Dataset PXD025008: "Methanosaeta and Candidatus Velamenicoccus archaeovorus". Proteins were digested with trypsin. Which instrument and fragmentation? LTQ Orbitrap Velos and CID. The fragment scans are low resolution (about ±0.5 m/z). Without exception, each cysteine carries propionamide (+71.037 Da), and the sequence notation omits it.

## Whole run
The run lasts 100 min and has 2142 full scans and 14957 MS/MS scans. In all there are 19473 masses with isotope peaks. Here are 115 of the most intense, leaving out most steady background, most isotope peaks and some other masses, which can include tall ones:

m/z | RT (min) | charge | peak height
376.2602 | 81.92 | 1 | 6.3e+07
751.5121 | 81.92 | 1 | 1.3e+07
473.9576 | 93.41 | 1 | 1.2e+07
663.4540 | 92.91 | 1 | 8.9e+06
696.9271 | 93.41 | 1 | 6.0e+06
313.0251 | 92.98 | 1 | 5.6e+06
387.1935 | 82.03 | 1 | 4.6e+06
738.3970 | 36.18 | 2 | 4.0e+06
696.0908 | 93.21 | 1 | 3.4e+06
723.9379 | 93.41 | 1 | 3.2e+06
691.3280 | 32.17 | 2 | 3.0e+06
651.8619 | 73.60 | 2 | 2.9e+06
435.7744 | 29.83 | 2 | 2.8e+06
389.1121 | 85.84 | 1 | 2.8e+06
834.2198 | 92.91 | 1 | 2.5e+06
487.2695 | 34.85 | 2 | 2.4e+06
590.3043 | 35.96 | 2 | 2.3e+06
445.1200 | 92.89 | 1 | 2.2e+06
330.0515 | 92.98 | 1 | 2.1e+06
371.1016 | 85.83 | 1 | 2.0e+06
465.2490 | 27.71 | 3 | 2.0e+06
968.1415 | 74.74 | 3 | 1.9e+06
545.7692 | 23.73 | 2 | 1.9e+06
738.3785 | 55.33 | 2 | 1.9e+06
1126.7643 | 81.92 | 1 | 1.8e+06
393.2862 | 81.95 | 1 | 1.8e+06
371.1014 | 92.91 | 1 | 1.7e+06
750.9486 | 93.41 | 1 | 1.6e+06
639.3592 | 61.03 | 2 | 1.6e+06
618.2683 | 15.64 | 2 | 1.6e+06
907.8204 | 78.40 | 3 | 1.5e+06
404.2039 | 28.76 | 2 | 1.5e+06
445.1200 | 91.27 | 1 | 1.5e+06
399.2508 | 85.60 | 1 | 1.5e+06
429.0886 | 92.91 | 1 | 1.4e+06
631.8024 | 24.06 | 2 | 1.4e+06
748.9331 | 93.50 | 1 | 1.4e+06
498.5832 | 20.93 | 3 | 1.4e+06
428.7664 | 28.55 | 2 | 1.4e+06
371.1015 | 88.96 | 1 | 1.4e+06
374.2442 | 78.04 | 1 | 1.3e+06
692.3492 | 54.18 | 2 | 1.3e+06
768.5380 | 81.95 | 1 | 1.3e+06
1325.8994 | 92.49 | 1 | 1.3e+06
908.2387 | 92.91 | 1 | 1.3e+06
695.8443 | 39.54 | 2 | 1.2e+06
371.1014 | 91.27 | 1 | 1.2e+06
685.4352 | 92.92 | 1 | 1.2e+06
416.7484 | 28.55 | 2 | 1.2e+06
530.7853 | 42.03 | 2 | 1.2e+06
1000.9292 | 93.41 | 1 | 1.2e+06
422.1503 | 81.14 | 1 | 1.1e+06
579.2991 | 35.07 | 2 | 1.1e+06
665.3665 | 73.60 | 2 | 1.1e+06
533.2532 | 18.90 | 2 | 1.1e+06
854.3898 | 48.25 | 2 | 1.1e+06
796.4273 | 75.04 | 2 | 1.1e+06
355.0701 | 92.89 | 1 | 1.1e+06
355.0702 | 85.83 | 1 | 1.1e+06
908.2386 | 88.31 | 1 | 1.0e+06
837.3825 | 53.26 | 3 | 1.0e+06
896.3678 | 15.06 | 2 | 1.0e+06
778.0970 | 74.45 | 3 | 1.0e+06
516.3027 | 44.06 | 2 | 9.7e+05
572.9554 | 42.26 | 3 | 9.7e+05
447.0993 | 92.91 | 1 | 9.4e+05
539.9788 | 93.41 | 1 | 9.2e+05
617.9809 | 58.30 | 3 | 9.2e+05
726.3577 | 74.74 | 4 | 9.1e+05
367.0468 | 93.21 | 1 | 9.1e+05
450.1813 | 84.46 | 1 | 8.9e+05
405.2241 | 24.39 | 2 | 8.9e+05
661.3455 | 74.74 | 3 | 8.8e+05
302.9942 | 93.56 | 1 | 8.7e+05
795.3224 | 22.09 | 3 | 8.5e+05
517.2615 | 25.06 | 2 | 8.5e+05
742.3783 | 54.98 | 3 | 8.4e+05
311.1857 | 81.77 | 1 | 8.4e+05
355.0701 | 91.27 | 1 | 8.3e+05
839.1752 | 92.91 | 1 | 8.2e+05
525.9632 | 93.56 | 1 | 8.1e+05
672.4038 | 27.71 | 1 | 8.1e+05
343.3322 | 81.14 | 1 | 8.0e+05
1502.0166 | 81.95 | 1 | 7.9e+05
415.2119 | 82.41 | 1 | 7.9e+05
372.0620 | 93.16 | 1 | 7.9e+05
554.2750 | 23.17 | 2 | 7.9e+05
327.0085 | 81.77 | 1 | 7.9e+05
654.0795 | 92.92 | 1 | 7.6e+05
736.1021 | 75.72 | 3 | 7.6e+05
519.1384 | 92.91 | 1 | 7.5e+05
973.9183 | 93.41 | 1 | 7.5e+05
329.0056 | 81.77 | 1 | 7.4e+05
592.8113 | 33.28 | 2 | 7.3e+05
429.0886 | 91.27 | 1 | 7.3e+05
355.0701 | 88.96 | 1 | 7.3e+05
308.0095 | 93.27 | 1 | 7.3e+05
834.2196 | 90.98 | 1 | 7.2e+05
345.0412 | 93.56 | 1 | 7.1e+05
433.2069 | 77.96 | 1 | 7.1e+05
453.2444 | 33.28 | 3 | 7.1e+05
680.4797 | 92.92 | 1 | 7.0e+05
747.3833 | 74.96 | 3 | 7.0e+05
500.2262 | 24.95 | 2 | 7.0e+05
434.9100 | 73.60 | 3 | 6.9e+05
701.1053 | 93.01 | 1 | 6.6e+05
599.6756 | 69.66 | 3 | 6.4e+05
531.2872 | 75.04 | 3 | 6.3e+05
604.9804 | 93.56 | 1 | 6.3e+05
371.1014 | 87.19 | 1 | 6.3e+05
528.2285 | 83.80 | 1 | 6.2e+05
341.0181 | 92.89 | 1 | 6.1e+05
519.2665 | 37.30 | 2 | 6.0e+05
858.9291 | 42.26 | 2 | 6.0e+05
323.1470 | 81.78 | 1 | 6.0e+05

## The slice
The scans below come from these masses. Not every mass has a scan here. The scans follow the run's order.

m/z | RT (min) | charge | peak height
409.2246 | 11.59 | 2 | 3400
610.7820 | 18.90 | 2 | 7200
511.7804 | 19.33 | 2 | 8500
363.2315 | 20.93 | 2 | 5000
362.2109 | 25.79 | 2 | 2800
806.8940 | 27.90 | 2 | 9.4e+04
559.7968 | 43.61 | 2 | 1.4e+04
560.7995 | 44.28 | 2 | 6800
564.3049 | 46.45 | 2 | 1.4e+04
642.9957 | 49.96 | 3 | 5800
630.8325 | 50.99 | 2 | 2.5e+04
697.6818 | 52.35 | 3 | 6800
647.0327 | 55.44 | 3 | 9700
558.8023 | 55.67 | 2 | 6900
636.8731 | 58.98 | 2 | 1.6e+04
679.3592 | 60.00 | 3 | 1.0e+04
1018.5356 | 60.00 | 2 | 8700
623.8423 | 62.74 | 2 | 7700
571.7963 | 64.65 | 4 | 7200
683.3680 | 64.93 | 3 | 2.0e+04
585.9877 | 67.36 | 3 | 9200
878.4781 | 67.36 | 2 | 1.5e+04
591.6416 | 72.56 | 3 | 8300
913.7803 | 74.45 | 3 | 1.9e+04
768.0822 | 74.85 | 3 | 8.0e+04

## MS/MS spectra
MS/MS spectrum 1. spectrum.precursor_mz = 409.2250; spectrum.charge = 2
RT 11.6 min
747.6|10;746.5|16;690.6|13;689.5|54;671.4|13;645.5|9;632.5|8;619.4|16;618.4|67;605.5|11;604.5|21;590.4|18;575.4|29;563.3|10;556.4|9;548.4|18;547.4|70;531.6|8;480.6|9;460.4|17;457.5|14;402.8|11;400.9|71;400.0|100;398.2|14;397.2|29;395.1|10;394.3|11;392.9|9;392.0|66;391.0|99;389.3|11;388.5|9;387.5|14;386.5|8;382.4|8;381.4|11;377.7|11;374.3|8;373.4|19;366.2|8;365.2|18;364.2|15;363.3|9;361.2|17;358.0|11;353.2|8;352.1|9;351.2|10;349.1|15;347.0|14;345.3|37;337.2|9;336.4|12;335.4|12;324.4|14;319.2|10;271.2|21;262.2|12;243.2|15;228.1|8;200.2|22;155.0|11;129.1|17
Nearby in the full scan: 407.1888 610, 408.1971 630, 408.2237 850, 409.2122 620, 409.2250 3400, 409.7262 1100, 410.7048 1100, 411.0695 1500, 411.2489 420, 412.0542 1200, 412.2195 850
Peaks accounted for: y2 +DK = 262.2 | y3 +V = 361.2 | y4 +V = 460.4 | y5 +S = 547.4 | y6 +A = 618.4 | y7 +A = 689.5 | y7^2+ = 345.3 | y8 +G = 746.5 | b2 +AG = 129.1 | b3 +A = 200.2 | b4 +A = 271.2 | b7 +SVV = 556.4 | b8 or y7-H2O = 671.4 | precursor-H2O^2+ = 400.0 | y5 iso1 = 548.4 | y6 iso1 = 619.4 | y7 iso1 = 690.6 | y8 iso1 = 747.6
Leading candidate: AGAASVVDK (confidence 0.99)

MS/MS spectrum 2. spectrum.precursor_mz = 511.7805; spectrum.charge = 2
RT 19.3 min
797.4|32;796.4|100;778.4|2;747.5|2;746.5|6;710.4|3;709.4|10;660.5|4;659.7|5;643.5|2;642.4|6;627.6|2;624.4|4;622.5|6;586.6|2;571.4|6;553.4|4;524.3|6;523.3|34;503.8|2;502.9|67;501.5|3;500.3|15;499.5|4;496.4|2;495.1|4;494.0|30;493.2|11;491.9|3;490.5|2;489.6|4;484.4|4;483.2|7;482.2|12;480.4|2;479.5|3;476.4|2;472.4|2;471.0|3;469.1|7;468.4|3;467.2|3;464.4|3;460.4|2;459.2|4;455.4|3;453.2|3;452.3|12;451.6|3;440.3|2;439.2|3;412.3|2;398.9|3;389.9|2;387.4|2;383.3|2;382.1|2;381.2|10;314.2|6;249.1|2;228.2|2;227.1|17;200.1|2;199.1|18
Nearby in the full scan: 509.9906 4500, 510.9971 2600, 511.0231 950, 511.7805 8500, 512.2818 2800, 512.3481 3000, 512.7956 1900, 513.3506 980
Peaks accounted for: y3 +SM(ox)K = 381.2 | y4 +A = 452.3 | y5 +A = 523.3 | y7 +SV = 709.4 | y8 +S = 796.4 | b2 +LI = 227.1 | b3 +S = 314.2 | b5 +SV = 500.3 | b6 +A = 571.4 | b7 +A = 642.4 | y8-H2O = 778.4 | b5-H2O = 482.2 | b6-H2O = 553.4 | b7-H2O = 624.4 | a2 = 199.1 | precursor-H2O^2+ = 502.9 | y3 iso1 = 382.1 | y4 iso1 = 453.2 | b5 iso1 = 501.5 | y5 iso1 = 524.3 | b7 iso1 = 643.5 | y7 iso1 = 710.4 | y8 iso1 = 797.4
Leading candidate: LISSVAASM(ox)K (confidence 0.99)

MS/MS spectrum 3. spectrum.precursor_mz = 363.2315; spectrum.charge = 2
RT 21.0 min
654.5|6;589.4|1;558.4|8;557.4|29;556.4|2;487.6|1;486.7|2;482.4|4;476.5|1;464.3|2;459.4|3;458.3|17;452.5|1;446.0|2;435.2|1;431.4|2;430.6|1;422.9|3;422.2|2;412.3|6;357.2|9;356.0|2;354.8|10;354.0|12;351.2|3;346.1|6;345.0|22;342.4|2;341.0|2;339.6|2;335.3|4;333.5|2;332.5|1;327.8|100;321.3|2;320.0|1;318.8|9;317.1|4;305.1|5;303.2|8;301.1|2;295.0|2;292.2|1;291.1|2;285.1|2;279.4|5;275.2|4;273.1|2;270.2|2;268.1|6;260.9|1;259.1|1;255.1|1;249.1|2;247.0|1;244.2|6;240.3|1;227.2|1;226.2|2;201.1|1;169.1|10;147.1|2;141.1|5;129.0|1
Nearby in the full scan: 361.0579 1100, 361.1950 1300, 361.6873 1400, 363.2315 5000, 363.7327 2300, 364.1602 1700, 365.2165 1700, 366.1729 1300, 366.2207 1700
Peaks accounted for: y2 +PK = 244.2 | y3 +I = 357.2 | y4 +T = 458.3 | y5 +V = 557.4 | y5^2+ = 279.4 | y6 +P = 654.5 | y6^2+ = 327.8 | b2 +AP = 169.1 | b3 +V = 268.1 | b5 +TI = 482.4 | y6-H2O^2+ = 318.8 | b4-H2O = 351.2 | b5-H2O = 464.3 | a2 = 141.1 | y4 iso1 = 459.4 | y5 iso1 = 558.4
Leading candidate: APVTIPK (confidence 0.99)

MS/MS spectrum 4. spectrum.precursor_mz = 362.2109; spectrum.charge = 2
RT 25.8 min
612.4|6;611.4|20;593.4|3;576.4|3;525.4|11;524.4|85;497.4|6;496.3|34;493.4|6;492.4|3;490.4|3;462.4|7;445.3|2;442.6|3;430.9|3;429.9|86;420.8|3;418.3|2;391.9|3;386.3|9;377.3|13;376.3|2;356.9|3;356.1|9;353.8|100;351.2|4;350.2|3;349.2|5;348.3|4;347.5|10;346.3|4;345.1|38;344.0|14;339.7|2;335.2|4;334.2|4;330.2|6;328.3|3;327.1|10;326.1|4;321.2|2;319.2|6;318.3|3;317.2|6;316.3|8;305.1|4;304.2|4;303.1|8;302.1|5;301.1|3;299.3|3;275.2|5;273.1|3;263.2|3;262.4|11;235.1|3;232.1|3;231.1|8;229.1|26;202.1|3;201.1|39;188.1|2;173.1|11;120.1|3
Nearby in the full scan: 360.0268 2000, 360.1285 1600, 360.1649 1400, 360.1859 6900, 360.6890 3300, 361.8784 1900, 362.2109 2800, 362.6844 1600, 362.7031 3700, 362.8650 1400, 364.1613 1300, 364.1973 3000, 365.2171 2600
Peaks accounted for: no assignments
Leading candidate: no reliable match

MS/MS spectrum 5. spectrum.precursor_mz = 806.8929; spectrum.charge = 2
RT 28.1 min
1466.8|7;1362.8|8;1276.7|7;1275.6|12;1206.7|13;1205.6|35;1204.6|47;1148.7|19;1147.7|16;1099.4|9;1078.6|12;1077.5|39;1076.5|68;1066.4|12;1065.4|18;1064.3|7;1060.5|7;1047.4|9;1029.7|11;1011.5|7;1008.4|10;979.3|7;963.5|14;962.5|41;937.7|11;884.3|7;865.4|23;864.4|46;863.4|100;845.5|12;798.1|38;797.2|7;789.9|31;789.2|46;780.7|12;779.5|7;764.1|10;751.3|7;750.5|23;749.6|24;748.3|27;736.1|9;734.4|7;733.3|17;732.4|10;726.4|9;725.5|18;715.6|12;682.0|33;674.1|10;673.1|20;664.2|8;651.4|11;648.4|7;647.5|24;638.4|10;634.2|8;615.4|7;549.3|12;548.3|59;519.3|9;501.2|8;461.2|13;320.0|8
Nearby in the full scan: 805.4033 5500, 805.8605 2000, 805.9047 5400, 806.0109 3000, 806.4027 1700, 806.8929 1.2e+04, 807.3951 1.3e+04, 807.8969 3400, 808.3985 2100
Peaks accounted for: y5 = 461.2 | y6 +S = 548.3 | y7 +V = 647.5 | y8 +T = 748.3 | y9 +D = 863.4 | y10 +V = 962.5 | y11 +N = 1076.5 | y12 +A = 1147.7 | y13 +G = 1204.6 | y14 +A = 1275.6 | y14^2+ = 638.4 | y15 +S = 1362.8 | y15^2+ = 682.0 | y16^2+ +S = 725.5 | b7 = 651.4 | b11 = 1065.4 | b16 = 1466.8 | y9-H2O = 845.5 | b3-H2O = 320.0 | b6-H2O = 519.3 | b7-NH3 = 634.2 | b8-H2O = 732.4 | b8-NH3 = 733.3 | b11-H2O = 1047.4 | precursor-H2O^2+ = 798.1 | y6 iso1 = 549.3 | y7 iso1 = 648.4 | b8-NH3 iso1 = 734.4 | y9 iso1 = 864.4 | y10 iso1 = 963.5 | b11 iso1 = 1066.4 | y11 iso1 = 1077.5 | y13 iso1 = 1205.6 | y14 iso1 = 1276.7
Leading candidate: YSSAGANVDTVSSAGVK (confidence 0.99)

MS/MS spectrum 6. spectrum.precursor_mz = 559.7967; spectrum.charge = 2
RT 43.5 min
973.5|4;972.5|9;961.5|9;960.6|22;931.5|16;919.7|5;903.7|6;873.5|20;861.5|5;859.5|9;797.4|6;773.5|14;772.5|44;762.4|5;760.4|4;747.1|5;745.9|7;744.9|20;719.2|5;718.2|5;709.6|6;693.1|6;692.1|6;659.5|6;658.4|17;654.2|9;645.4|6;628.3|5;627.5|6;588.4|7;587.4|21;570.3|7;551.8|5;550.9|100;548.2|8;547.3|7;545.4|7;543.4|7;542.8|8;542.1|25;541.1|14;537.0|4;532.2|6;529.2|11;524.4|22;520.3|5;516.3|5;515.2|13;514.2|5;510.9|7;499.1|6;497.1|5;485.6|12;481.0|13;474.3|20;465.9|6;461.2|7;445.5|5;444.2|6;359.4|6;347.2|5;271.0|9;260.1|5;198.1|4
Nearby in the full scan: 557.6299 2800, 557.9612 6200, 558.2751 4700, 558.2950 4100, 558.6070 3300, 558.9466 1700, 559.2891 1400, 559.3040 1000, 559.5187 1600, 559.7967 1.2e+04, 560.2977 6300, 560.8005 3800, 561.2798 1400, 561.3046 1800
Peaks accounted for: y2 +IK = 260.1 | y3 +V = 359.4 | y4 +D = 474.3 | y5 +L = 587.4 | y6 +A = 658.4 | y7 +N = 772.5 | y8 +M = 903.7 | y9 +G = 960.6 | y9^2+ = 481.0 | y10^2+ +S = 524.4 | b4 = 347.2 | b5 +N = 461.2 | b6 +A = 532.2 | b7 +L = 645.4 | b8 +D = 760.4 | b9 +V = 859.5 | b10 +I = 972.5 | y5-NH3 = 570.3 | b3-H2O = 198.1 | b5-NH3 = 444.2 | b6-H2O = 514.2 | b6-NH3 = 515.2 | precursor-H2O^2+ = 550.9 | b6-NH3 iso1 = 516.3 | y5 iso1 = 588.4 | y6 iso1 = 659.5 | y7 iso1 = 773.5 | y9 iso1 = 961.5 | b10 iso1 = 973.5
Leading candidate: ASGMNALDVIK (confidence 0.99)

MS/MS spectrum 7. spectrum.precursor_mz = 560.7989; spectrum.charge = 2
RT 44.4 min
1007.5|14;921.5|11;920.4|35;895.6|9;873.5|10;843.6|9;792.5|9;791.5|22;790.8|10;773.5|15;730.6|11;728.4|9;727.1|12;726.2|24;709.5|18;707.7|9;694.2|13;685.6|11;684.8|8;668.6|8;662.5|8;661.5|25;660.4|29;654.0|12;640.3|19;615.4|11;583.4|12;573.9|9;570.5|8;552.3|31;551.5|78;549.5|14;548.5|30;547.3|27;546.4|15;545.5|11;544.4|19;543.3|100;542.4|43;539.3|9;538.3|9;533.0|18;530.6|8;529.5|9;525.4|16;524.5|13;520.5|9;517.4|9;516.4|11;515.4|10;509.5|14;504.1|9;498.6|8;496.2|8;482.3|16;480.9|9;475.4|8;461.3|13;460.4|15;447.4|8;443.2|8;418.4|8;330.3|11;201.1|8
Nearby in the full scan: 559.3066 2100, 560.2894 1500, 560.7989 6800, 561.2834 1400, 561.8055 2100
Peaks accounted for: y4 = 460.4 | y5 +S = 547.3 | y6 +I = 660.4 | y7 +M = 791.5 | y8 +E = 920.4 | y9 +S = 1007.5 | b2 +IS = 201.1 | b3 +E = 330.3 | precursor-H2O^2+ = 551.5 | y7 iso1 = 792.5 | y8 iso1 = 921.5
Leading candidate: ISEMISEALK (confidence 0.99)

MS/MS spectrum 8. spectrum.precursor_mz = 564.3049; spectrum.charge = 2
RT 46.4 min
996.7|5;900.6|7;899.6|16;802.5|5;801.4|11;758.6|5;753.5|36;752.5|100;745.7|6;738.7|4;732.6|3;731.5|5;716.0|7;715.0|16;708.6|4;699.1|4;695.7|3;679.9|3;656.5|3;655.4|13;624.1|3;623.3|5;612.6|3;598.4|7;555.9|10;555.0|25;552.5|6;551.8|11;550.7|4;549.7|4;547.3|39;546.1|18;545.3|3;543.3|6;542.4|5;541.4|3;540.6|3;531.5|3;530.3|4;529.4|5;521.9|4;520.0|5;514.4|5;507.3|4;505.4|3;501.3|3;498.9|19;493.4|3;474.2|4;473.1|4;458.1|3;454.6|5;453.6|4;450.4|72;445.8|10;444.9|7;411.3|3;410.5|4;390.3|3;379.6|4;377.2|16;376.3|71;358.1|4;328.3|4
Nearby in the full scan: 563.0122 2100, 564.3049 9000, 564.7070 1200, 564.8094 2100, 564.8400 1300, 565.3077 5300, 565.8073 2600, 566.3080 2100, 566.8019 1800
Peaks accounted for: y5 = 501.3 | y6 +P = 598.4 | y7 +G = 655.4 | y8 +P = 752.5 | y9 +F = 899.6 | y9^2+ = 450.4 | y10^2+ +P = 498.9 | b3 +MPF = 376.3 | b5 +PG = 530.3 | b3-H2O = 358.1 | b3 iso1 = 377.2 | y7 iso1 = 656.5 | y8 iso1 = 753.5 | y9 iso1 = 900.6
Leading candidate: MPFPGPALAAR (confidence 0.99)

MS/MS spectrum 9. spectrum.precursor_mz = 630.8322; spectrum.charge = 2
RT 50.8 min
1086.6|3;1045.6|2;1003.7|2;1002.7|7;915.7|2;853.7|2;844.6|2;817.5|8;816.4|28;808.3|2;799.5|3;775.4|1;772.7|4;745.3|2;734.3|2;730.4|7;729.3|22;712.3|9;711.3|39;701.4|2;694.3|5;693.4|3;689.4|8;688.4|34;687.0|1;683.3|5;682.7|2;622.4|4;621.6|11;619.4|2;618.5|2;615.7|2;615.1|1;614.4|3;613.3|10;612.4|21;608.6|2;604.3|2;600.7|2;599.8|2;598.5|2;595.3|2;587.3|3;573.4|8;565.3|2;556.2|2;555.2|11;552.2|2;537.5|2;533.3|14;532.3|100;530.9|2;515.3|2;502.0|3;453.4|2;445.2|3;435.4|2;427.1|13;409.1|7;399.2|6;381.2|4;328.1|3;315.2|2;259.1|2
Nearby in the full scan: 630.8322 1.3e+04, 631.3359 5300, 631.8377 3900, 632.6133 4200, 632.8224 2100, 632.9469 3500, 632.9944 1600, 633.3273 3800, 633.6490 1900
Peaks accounted for: y4 = 532.3 | y6 +GV = 688.4 | y7 +Q = 816.4 | y8 +V = 915.7 | y9 +S = 1002.7 | y9^2+ = 502.0 | b2 +EE = 259.1 | b4 +SV = 445.2 | b7 +QGV = 729.3 | b10 +PFL = 1086.6 | y4-NH3 = 515.3 | b3-H2O = 328.1 | b4-H2O = 427.1 | b5-H2O = 555.2 | b6-H2O = 612.4 | b7-H2O = 711.3 | precursor-H2O^2+ = 621.6 | y4 iso1 = 533.3 | b6-H2O iso1 = 613.3 | y6 iso1 = 689.4 | b7 iso1 = 730.4 | y7 iso1 = 817.5 | y9 iso1 = 1003.7
Leading candidate: EESVQGVPFLR (confidence 0.99)

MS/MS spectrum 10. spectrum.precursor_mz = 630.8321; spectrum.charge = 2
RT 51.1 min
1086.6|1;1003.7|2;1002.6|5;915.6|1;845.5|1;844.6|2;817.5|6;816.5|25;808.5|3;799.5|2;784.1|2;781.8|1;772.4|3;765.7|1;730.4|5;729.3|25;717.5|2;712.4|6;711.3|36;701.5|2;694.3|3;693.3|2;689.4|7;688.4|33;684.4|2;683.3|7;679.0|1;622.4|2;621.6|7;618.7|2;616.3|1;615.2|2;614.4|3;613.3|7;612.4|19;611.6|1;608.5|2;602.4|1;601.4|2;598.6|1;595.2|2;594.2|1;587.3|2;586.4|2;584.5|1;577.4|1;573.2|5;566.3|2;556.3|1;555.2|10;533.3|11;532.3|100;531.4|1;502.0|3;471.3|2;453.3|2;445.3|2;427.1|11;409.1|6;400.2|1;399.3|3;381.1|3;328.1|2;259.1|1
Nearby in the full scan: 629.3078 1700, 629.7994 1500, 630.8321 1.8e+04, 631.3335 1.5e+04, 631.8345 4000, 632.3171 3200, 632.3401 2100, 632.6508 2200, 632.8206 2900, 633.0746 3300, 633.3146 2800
The same precursor as scan 9 and at about the same time. The peaks in common include scan 9's b7, y4, y6, y7, y9 and y9^2+.
Peaks accounted for: y4 = 532.3 | y6 +GV = 688.4 | y7 +Q = 816.5 | y9 +SV = 1002.6 | y9^2+ = 502.0 | b5 = 573.2 | b7 +GV = 729.3 | y7-NH3 = 799.5 | b4-H2O = 427.1 | b5-H2O = 555.2 | b6-H2O = 612.4 | b7-H2O = 711.3 | y4 iso1 = 533.3 | y6 iso1 = 689.4 | b7 iso1 = 730.4 | y7 iso1 = 817.5 | y9 iso1 = 1003.7
Leading candidate: EESVQGVPFLR (confidence 0.99)

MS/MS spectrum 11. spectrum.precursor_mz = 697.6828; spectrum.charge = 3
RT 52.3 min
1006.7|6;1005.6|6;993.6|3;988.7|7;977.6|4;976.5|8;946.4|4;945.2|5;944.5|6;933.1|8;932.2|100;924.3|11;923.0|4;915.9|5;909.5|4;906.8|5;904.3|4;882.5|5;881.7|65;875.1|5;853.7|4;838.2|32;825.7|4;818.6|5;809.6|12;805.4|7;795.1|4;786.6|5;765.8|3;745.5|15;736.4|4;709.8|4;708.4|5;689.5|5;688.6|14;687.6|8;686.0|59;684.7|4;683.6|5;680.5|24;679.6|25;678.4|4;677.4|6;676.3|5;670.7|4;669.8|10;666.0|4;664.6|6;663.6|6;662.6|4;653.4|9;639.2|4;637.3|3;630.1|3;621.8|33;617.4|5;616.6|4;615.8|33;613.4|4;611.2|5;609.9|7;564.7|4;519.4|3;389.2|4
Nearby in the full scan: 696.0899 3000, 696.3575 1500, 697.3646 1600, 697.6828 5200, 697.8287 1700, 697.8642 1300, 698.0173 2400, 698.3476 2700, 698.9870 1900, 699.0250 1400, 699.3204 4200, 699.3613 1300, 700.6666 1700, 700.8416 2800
Peaks accounted for: no assignments
Leading candidate: not identified

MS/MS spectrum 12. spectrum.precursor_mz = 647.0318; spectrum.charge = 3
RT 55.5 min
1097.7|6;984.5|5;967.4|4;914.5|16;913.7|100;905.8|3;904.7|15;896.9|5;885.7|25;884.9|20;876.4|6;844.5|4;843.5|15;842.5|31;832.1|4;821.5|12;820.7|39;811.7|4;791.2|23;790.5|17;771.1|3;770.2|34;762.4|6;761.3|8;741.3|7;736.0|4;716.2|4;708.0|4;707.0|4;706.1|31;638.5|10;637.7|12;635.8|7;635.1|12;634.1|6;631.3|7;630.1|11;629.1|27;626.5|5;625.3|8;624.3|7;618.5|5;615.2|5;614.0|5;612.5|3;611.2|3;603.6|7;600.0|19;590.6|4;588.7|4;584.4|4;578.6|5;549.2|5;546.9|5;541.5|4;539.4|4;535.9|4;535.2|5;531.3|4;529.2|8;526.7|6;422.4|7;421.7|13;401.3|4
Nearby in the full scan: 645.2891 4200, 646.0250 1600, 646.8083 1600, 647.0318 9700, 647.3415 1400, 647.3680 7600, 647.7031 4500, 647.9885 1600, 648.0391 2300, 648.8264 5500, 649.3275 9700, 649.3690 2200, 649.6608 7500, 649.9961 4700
Peaks accounted for: y7 = 842.5 | y7^2+ = 421.7 | y10^2+ +ENI = 600.0 | y13^2+ +QIV = 770.2 | y14^2+ +T = 820.7 | y15^2+ +E = 884.9 | y16^2+ +G = 913.7 | b4 = 401.3 | b7 +QIV = 741.3 | b9 +EN = 984.5 | b10 +I = 1097.7 | b16^2+ = 896.9 | y16-H2O^2+ = 904.7 | b6-H2O = 624.3 | b6-NH3 = 625.3 | b5 or y4 = 529.2 | y12^2+ or b13^2+ = 706.1 | y7 iso1 = 843.5
Leading candidate: IGETQIVENIPTDIIRK (confidence 0.99)

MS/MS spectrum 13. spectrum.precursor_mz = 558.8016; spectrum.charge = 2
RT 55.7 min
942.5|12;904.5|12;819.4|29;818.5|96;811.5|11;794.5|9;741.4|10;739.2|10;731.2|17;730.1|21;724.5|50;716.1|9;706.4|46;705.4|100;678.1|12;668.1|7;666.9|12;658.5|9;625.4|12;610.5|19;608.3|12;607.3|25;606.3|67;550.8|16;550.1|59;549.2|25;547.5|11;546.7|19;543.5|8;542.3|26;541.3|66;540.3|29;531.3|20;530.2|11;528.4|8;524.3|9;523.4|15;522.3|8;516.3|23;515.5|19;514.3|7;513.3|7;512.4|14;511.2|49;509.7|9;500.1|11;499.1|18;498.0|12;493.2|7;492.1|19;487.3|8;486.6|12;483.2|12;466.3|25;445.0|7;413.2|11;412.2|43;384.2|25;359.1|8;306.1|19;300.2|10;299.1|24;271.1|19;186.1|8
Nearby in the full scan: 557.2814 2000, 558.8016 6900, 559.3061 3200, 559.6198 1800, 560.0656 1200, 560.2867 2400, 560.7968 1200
Peaks accounted for: y2 +MR = 306.1 | y3 +W = 492.1 | y4 +N = 606.3 | y5 +V = 705.4 | y6 +L = 818.5 | y7^2+ +I = 466.3 | b3 +GGA = 186.1 | b4 +I = 299.1 | b5 +L = 412.2 | b6 +V = 511.2 | b7 +N = 625.4 | b8 +W = 811.5 | b9 +M = 942.5 | b8-NH3 = 794.5 | a4 = 271.1 | precursor-H2O^2+ = 550.1 | b5 iso1 = 413.2 | b6 iso1 = 512.4 | y5 iso1 = 706.4 | y6 iso1 = 819.4
Leading candidate: GGAILVNWMR (confidence 0.99)

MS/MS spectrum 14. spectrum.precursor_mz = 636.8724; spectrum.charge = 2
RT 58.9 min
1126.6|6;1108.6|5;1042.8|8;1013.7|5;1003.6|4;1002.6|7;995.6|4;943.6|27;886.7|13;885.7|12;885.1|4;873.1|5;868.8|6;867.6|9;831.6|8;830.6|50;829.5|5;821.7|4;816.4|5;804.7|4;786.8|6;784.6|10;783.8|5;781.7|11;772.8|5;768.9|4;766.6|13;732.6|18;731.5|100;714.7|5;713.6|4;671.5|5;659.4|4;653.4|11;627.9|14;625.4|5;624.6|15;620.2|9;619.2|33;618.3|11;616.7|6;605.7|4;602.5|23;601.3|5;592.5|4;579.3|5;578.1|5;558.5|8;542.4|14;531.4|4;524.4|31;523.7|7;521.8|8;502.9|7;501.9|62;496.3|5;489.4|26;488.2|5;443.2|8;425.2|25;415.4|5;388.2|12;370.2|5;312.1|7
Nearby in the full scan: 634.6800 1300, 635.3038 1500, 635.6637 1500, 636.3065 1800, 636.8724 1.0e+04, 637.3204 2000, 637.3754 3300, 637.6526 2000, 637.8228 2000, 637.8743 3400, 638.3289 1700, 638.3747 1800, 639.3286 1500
Peaks accounted for: y3 +QLK = 388.2 | y4 +T = 489.4 | y5 +I = 602.5 | y6 +E = 731.5 | y7 +V = 830.6 | y8 +L = 943.6 | y9 +V = 1042.8 | b4 = 443.2 | b5 +V = 542.4 | b6 +E = 671.5 | b7 +I = 784.6 | b9 +TQ = 1013.7 | y3-H2O = 370.2 | y6-H2O = 713.6 | b4-H2O = 425.2 | b5-H2O = 524.4 | b6-H2O = 653.4 | b7-H2O = 766.6 | b8-H2O = 867.6 | b9-H2O = 995.6 | b10-H2O = 1108.6 | a4 = 415.4 | precursor-H2O^2+ = 627.9 | y6 iso1 = 732.6 | y7 iso1 = 831.6 | b8-H2O iso1 = 868.8
Leading candidate: ETVLVEITQLK (confidence 0.99)

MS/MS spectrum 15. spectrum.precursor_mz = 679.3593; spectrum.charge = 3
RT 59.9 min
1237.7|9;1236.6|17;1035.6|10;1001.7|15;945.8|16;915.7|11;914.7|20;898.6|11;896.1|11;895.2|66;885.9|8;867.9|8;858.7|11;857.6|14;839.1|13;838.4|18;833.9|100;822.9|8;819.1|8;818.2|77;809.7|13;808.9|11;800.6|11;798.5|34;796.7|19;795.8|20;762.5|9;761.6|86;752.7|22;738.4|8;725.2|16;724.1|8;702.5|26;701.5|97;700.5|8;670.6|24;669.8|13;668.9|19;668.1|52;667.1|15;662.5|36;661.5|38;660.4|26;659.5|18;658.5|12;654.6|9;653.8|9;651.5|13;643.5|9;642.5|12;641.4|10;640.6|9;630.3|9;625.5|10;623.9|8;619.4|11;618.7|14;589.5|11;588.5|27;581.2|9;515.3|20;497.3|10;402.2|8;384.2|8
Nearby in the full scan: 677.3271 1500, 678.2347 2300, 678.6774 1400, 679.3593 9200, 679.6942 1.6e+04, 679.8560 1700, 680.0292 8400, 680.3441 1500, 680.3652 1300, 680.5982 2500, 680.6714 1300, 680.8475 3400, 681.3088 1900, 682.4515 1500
Peaks accounted for: y5 = 588.5 | y6 +I = 701.5 | y7 +V = 800.6 | y8 +G = 857.6 | y9 +G = 914.7 | y10 +S = 1001.7 | y13^2+ +DNA = 651.5 | y15^2+ +YG = 761.6 | y16^2+ +L = 818.2 | y17^2+ +V = 867.9 | b5 = 402.2 | b6 +L = 515.3 | b11 = 1035.6 | b14 +SGG = 1236.6 | b15^2+ +V = 668.1 | b16^2+ +I = 725.2 | b19^2+ +NII = 895.2 | b5-H2O = 384.2 | b6-H2O = 497.3 | b7-H2O = 660.4 | b15-H2O^2+ = 659.5 | b19-H2O^2+ = 885.9 | b20^2+ or y19-H2O^2+ = 945.8 | y5 iso1 = 589.5 | y6 iso1 = 702.5 | y9 iso1 = 915.7 | b14 iso1 = 1237.7
Leading candidate: GASSVLYGDNASGGVINIITK (confidence 0.99)

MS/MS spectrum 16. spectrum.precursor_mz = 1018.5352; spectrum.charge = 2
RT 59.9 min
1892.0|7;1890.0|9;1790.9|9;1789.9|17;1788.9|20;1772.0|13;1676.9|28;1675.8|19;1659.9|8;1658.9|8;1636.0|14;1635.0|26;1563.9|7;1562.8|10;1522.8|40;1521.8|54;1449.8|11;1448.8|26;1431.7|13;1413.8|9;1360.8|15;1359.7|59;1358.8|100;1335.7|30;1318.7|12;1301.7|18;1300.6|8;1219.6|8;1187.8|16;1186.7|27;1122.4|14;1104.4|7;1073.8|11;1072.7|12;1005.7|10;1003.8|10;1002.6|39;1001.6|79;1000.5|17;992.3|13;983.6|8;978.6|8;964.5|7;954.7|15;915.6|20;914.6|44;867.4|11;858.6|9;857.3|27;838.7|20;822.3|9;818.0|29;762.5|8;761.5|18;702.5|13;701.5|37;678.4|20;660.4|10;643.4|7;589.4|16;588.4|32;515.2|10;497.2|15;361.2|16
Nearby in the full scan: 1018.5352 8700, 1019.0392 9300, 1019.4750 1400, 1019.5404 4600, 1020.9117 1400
Same neutral mass as scan 15, in a different charge state and at about the same time. Recurring here: that scan's b6, y5, y6, y9, y10, y15^2+ and y16^2+.
Peaks accounted for: y3 +ITK = 361.2 | y5 +NI = 588.4 | y6 +I = 701.5 | y9 +GGV = 914.6 | y10 +S = 1001.6 | y11 +A = 1072.7 | y12 +N = 1186.7 | y13 +D = 1301.7 | y14 +G = 1358.8 | y15 +Y = 1521.8 | y15^2+ = 761.5 | y16 +L = 1635.0 | y16^2+ = 818.0 | y19^2+ +SSV = 954.7 | b6 = 515.2 | b7 +Y = 678.4 | b10 +GDN = 964.5 | b12 +AS = 1122.4 | b15 +GGV = 1335.7 | b16 +I = 1448.8 | b17 +N = 1562.8 | b18 +I = 1675.8 | b19 +I = 1788.9 | y10-H2O = 983.6 | y17-H2O^2+ = 858.6 | b6-H2O = 497.2 | b7-H2O = 660.4 | b12-H2O = 1104.4 | b14-NH3 = 1219.6 | b15-NH3 = 1318.7 | b16-NH3 = 1431.7 | b18-NH3 = 1658.9 | a9 = 822.3 | b20 or y19-H2O = 1890.0 | y5 iso1 = 589.4 | y6 iso1 = 702.5 | y9 iso1 = 915.6 | y10 iso1 = 1002.6 | y12 iso1 = 1187.8 | y14 iso1 = 1359.7 | b16 iso1 = 1449.8 | y15 iso1 = 1522.8 | b17 iso1 = 1563.9 | y16 iso1 = 1636.0 | b18-NH3 iso1 = 1659.9 | b19 iso1 = 1789.9
Leading candidate: GASSVLYGDNASGGVINIITK (confidence 0.99)

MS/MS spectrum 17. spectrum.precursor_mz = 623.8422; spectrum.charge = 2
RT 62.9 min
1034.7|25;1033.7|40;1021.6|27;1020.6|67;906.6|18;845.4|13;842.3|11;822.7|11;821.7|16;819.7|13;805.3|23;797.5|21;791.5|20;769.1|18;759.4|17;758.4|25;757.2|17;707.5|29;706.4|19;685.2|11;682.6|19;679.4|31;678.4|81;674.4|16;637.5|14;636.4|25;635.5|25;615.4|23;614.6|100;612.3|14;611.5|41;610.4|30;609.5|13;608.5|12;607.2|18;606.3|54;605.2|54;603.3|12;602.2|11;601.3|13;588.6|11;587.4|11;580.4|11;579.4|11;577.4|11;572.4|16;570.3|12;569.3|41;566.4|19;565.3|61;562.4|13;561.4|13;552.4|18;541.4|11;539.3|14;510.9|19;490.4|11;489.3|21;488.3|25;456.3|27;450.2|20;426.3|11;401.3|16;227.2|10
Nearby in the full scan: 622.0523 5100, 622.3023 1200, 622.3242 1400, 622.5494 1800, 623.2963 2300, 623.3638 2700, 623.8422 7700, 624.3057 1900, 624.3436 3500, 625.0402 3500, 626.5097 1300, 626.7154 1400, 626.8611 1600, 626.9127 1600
Peaks accounted for: y3 +FQR = 450.2 | y4 +D = 565.3 | y5 +L = 678.4 | y6 +I = 791.5 | y7 +D = 906.6 | y8 +N = 1020.6 | y8^2+ = 510.9 | b2 +LI = 227.2 | b4 +ND = 456.3 | b5 +I = 569.3 | b6 +L = 682.6 | b7 +D = 797.5 | b5-NH3 = 552.4 | a5 = 541.4 | precursor-H2O^2+ = 614.6 | y4 iso1 = 566.4 | b5 iso1 = 570.3 | y5 iso1 = 679.4 | y8 iso1 = 1021.6
Leading candidate: LINDILDFQR (confidence 0.99)

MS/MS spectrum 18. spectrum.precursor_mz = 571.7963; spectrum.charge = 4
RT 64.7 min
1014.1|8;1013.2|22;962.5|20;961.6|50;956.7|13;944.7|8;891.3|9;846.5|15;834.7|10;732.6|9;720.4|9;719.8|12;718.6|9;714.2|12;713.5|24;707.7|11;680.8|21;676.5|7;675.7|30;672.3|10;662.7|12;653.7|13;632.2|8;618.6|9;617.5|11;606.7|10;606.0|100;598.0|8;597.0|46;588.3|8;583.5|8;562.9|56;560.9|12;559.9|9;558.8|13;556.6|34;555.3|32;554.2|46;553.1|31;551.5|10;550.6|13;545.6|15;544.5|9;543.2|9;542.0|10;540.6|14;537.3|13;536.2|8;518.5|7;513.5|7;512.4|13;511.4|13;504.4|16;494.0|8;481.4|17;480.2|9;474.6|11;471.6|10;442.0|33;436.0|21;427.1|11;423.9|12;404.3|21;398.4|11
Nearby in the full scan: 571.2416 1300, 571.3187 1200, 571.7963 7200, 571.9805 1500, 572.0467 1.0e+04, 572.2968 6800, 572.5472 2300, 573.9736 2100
Peaks accounted for: y4 = 504.4 | y5 +I = 617.5 | y6 +D = 732.6 | y7 +N = 846.5 | y8 +D = 961.6 | y10^2+ +TL = 588.3 | y8 iso1 = 962.5
Leading candidate: IITHPNFNGNTLDNDIMLIK picked at isotope +1 (confidence 0.25) or YSQARYRAVVEDQTELISR (confidence 0.10) or another sequence or form (confidence 0.65)
More than one sequence is compatible with the scan.

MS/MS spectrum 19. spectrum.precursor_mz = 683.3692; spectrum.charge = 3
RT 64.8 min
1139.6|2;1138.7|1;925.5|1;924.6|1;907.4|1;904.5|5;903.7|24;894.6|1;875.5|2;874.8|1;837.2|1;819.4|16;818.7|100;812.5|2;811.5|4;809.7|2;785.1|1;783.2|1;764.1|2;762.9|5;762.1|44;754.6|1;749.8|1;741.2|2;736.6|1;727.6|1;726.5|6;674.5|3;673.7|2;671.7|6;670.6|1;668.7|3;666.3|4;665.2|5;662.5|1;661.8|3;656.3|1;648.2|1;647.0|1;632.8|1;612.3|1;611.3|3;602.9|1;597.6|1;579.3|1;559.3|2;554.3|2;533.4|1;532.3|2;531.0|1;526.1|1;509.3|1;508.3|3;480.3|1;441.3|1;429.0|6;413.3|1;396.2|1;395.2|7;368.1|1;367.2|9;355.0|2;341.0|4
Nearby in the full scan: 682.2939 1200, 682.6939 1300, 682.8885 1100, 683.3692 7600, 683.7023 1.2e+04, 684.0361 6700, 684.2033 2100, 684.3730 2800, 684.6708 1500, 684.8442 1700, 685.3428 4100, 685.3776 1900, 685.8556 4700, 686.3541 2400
Peaks accounted for: y12^2+ = 611.3 | y14^2+ +DD = 726.5 | y15^2+ +A = 762.1 | y16^2+ +I = 818.7 | y18^2+ +GI = 903.7 | b4-H2O = 395.2 | b4-H2O iso1 = 396.2
Leading candidate: EIGIIADDLVDKSFGTGAVK (confidence 0.90)

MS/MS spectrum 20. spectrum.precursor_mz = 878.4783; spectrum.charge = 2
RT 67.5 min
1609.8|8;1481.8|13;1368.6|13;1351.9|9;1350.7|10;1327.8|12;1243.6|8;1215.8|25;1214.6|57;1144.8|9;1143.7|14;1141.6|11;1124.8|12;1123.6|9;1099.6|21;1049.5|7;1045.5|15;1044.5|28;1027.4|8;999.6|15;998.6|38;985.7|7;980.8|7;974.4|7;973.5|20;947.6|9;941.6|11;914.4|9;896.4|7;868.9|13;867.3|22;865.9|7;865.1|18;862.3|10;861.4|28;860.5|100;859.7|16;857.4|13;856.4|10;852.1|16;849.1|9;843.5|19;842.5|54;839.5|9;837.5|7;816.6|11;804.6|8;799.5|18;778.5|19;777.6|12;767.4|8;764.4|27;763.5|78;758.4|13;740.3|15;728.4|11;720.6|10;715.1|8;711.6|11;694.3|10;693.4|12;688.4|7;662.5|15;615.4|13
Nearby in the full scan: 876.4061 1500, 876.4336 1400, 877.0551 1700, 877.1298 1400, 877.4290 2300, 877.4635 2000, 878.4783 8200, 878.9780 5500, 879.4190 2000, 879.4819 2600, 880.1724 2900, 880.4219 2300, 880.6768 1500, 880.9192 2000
Peaks accounted for: y5 = 615.4 | y6 +L = 728.4 | y7 +N = 842.5 | y8 +V = 941.6 | y9 +G = 998.6 | y10 +T = 1099.6 | y11 +D = 1214.6 | y12 +I = 1327.8 | y14^2+ +DL = 778.5 | b7 = 758.4 | b9 +GV = 914.4 | b11 +NL = 1141.6 | b13 +NI = 1368.6 | b14 +L = 1481.8 | b7-H2O = 740.3 | b9-H2O = 896.4 | b11-H2O = 1123.6 | b13-H2O = 1350.7 | y7 iso1 = 843.5 | y9 iso1 = 999.6 | y11 iso1 = 1215.8
Leading candidate: EADLIDTGVNLNILQK (confidence 0.99)

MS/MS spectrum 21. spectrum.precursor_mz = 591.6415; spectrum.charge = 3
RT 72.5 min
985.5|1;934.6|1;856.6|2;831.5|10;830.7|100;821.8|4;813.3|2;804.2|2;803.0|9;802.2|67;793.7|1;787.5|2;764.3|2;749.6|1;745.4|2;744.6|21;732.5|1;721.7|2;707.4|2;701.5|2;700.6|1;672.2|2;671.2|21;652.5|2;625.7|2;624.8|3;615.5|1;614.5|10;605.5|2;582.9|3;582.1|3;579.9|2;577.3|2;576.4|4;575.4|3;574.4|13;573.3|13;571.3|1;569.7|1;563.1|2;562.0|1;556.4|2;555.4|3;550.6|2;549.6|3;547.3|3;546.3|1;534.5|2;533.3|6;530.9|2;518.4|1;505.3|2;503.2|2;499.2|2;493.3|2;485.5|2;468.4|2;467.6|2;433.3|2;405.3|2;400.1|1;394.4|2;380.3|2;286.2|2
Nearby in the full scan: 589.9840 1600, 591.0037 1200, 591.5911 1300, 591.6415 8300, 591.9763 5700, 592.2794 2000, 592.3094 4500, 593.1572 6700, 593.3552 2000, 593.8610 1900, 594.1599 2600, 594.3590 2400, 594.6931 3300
Peaks accounted for: y8^2+ = 485.5 | y10^2+ +EE = 614.5 | y11^2+ +I = 671.2 | y12^2+ +F = 744.6 | y13^2+ +D = 802.2 | y14^2+ +G = 830.7 | b4 = 433.3
Leading candidate: LGDFIEEIGFETFKK (confidence 0.99)

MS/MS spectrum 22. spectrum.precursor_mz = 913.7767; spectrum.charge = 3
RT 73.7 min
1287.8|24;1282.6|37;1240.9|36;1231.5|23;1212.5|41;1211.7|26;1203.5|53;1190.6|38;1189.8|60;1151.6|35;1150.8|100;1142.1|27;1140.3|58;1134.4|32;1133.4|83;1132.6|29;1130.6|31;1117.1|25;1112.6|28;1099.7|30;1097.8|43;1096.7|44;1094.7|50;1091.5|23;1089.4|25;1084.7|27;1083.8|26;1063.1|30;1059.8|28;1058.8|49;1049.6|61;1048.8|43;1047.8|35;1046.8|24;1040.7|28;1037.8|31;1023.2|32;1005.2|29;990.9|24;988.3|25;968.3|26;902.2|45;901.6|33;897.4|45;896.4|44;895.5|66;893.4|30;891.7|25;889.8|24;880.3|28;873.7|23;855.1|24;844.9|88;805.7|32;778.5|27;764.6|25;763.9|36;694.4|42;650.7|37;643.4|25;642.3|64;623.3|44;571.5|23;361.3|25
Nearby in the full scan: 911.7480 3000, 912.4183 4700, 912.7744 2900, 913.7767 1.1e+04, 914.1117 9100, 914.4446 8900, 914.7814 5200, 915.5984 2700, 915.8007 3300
Peaks accounted for: no assignments
Leading candidate: no peptide assigned

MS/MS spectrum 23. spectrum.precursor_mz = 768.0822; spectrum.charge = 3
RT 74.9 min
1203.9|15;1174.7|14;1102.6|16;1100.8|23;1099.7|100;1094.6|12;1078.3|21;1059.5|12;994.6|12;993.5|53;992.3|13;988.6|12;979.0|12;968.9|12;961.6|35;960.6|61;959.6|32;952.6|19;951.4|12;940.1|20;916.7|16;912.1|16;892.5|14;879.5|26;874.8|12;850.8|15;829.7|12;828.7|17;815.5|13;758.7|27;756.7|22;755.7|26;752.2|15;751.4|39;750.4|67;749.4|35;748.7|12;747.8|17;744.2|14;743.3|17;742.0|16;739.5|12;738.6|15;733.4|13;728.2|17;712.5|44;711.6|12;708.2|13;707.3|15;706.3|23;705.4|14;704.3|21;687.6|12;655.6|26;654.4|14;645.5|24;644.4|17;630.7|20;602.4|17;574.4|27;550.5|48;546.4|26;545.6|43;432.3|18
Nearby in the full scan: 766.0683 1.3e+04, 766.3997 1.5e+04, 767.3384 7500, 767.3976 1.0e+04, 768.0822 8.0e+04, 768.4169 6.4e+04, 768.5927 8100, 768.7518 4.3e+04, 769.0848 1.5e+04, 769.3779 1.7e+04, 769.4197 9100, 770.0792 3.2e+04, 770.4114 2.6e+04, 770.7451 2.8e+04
Peaks accounted for: y6 = 574.4 | y7 +L = 687.6 | y11 = 1099.7 | y11^2+ = 550.5 | y13^2+ +PL = 655.6 | y14^2+ +N = 712.5 | y19^2+ = 940.1 | y21^2+ +YI = 1078.3 | b8 = 879.5 | b9 +N = 993.5 | b11^2+ +PL = 602.4 | b18^2+ = 979.0 | b9 iso1 = 994.6 | y11 iso1 = 1100.8
Leading candidate: FYIDGGIINPLPTDVLVEAGAK (confidence 0.90)

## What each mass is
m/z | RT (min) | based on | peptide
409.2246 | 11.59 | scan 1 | AGAASVVDK
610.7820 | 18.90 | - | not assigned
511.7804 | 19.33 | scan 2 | LISSVAASM(ox)K
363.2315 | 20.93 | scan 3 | APVTIPK
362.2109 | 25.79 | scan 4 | not assigned
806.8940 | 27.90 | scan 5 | YSSAGANVDTVSSAGVK
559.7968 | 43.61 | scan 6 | ASGMNALDVIK
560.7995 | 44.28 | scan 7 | ISEMISEALK
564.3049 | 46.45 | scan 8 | MPFPGPALAAR
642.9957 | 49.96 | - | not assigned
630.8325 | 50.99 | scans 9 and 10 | EESVQGVPFLR
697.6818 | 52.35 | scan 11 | not assigned
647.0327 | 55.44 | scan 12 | IGETQIVENIPTDIIRK
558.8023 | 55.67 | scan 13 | GGAILVNWMR
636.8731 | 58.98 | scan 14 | ETVLVEITQLK
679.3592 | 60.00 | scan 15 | GASSVLYGDNASGGVINIITK
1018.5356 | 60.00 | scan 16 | GASSVLYGDNASGGVINIITK
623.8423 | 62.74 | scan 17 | LINDILDFQR
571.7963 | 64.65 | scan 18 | IITHPNFNGNTLDNDIMLIK picked at isotope +1 (only a guess)
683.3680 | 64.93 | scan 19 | EIGIIADDLVDKSFGTGAVK
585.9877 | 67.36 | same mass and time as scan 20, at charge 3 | EADLIDTGVNLNILQK
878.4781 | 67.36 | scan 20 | EADLIDTGVNLNILQK
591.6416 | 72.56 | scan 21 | LGDFIEEIGFETFKK
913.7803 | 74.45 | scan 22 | not assigned
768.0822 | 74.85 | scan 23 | FYIDGGIINPLPTDVLVEAGAK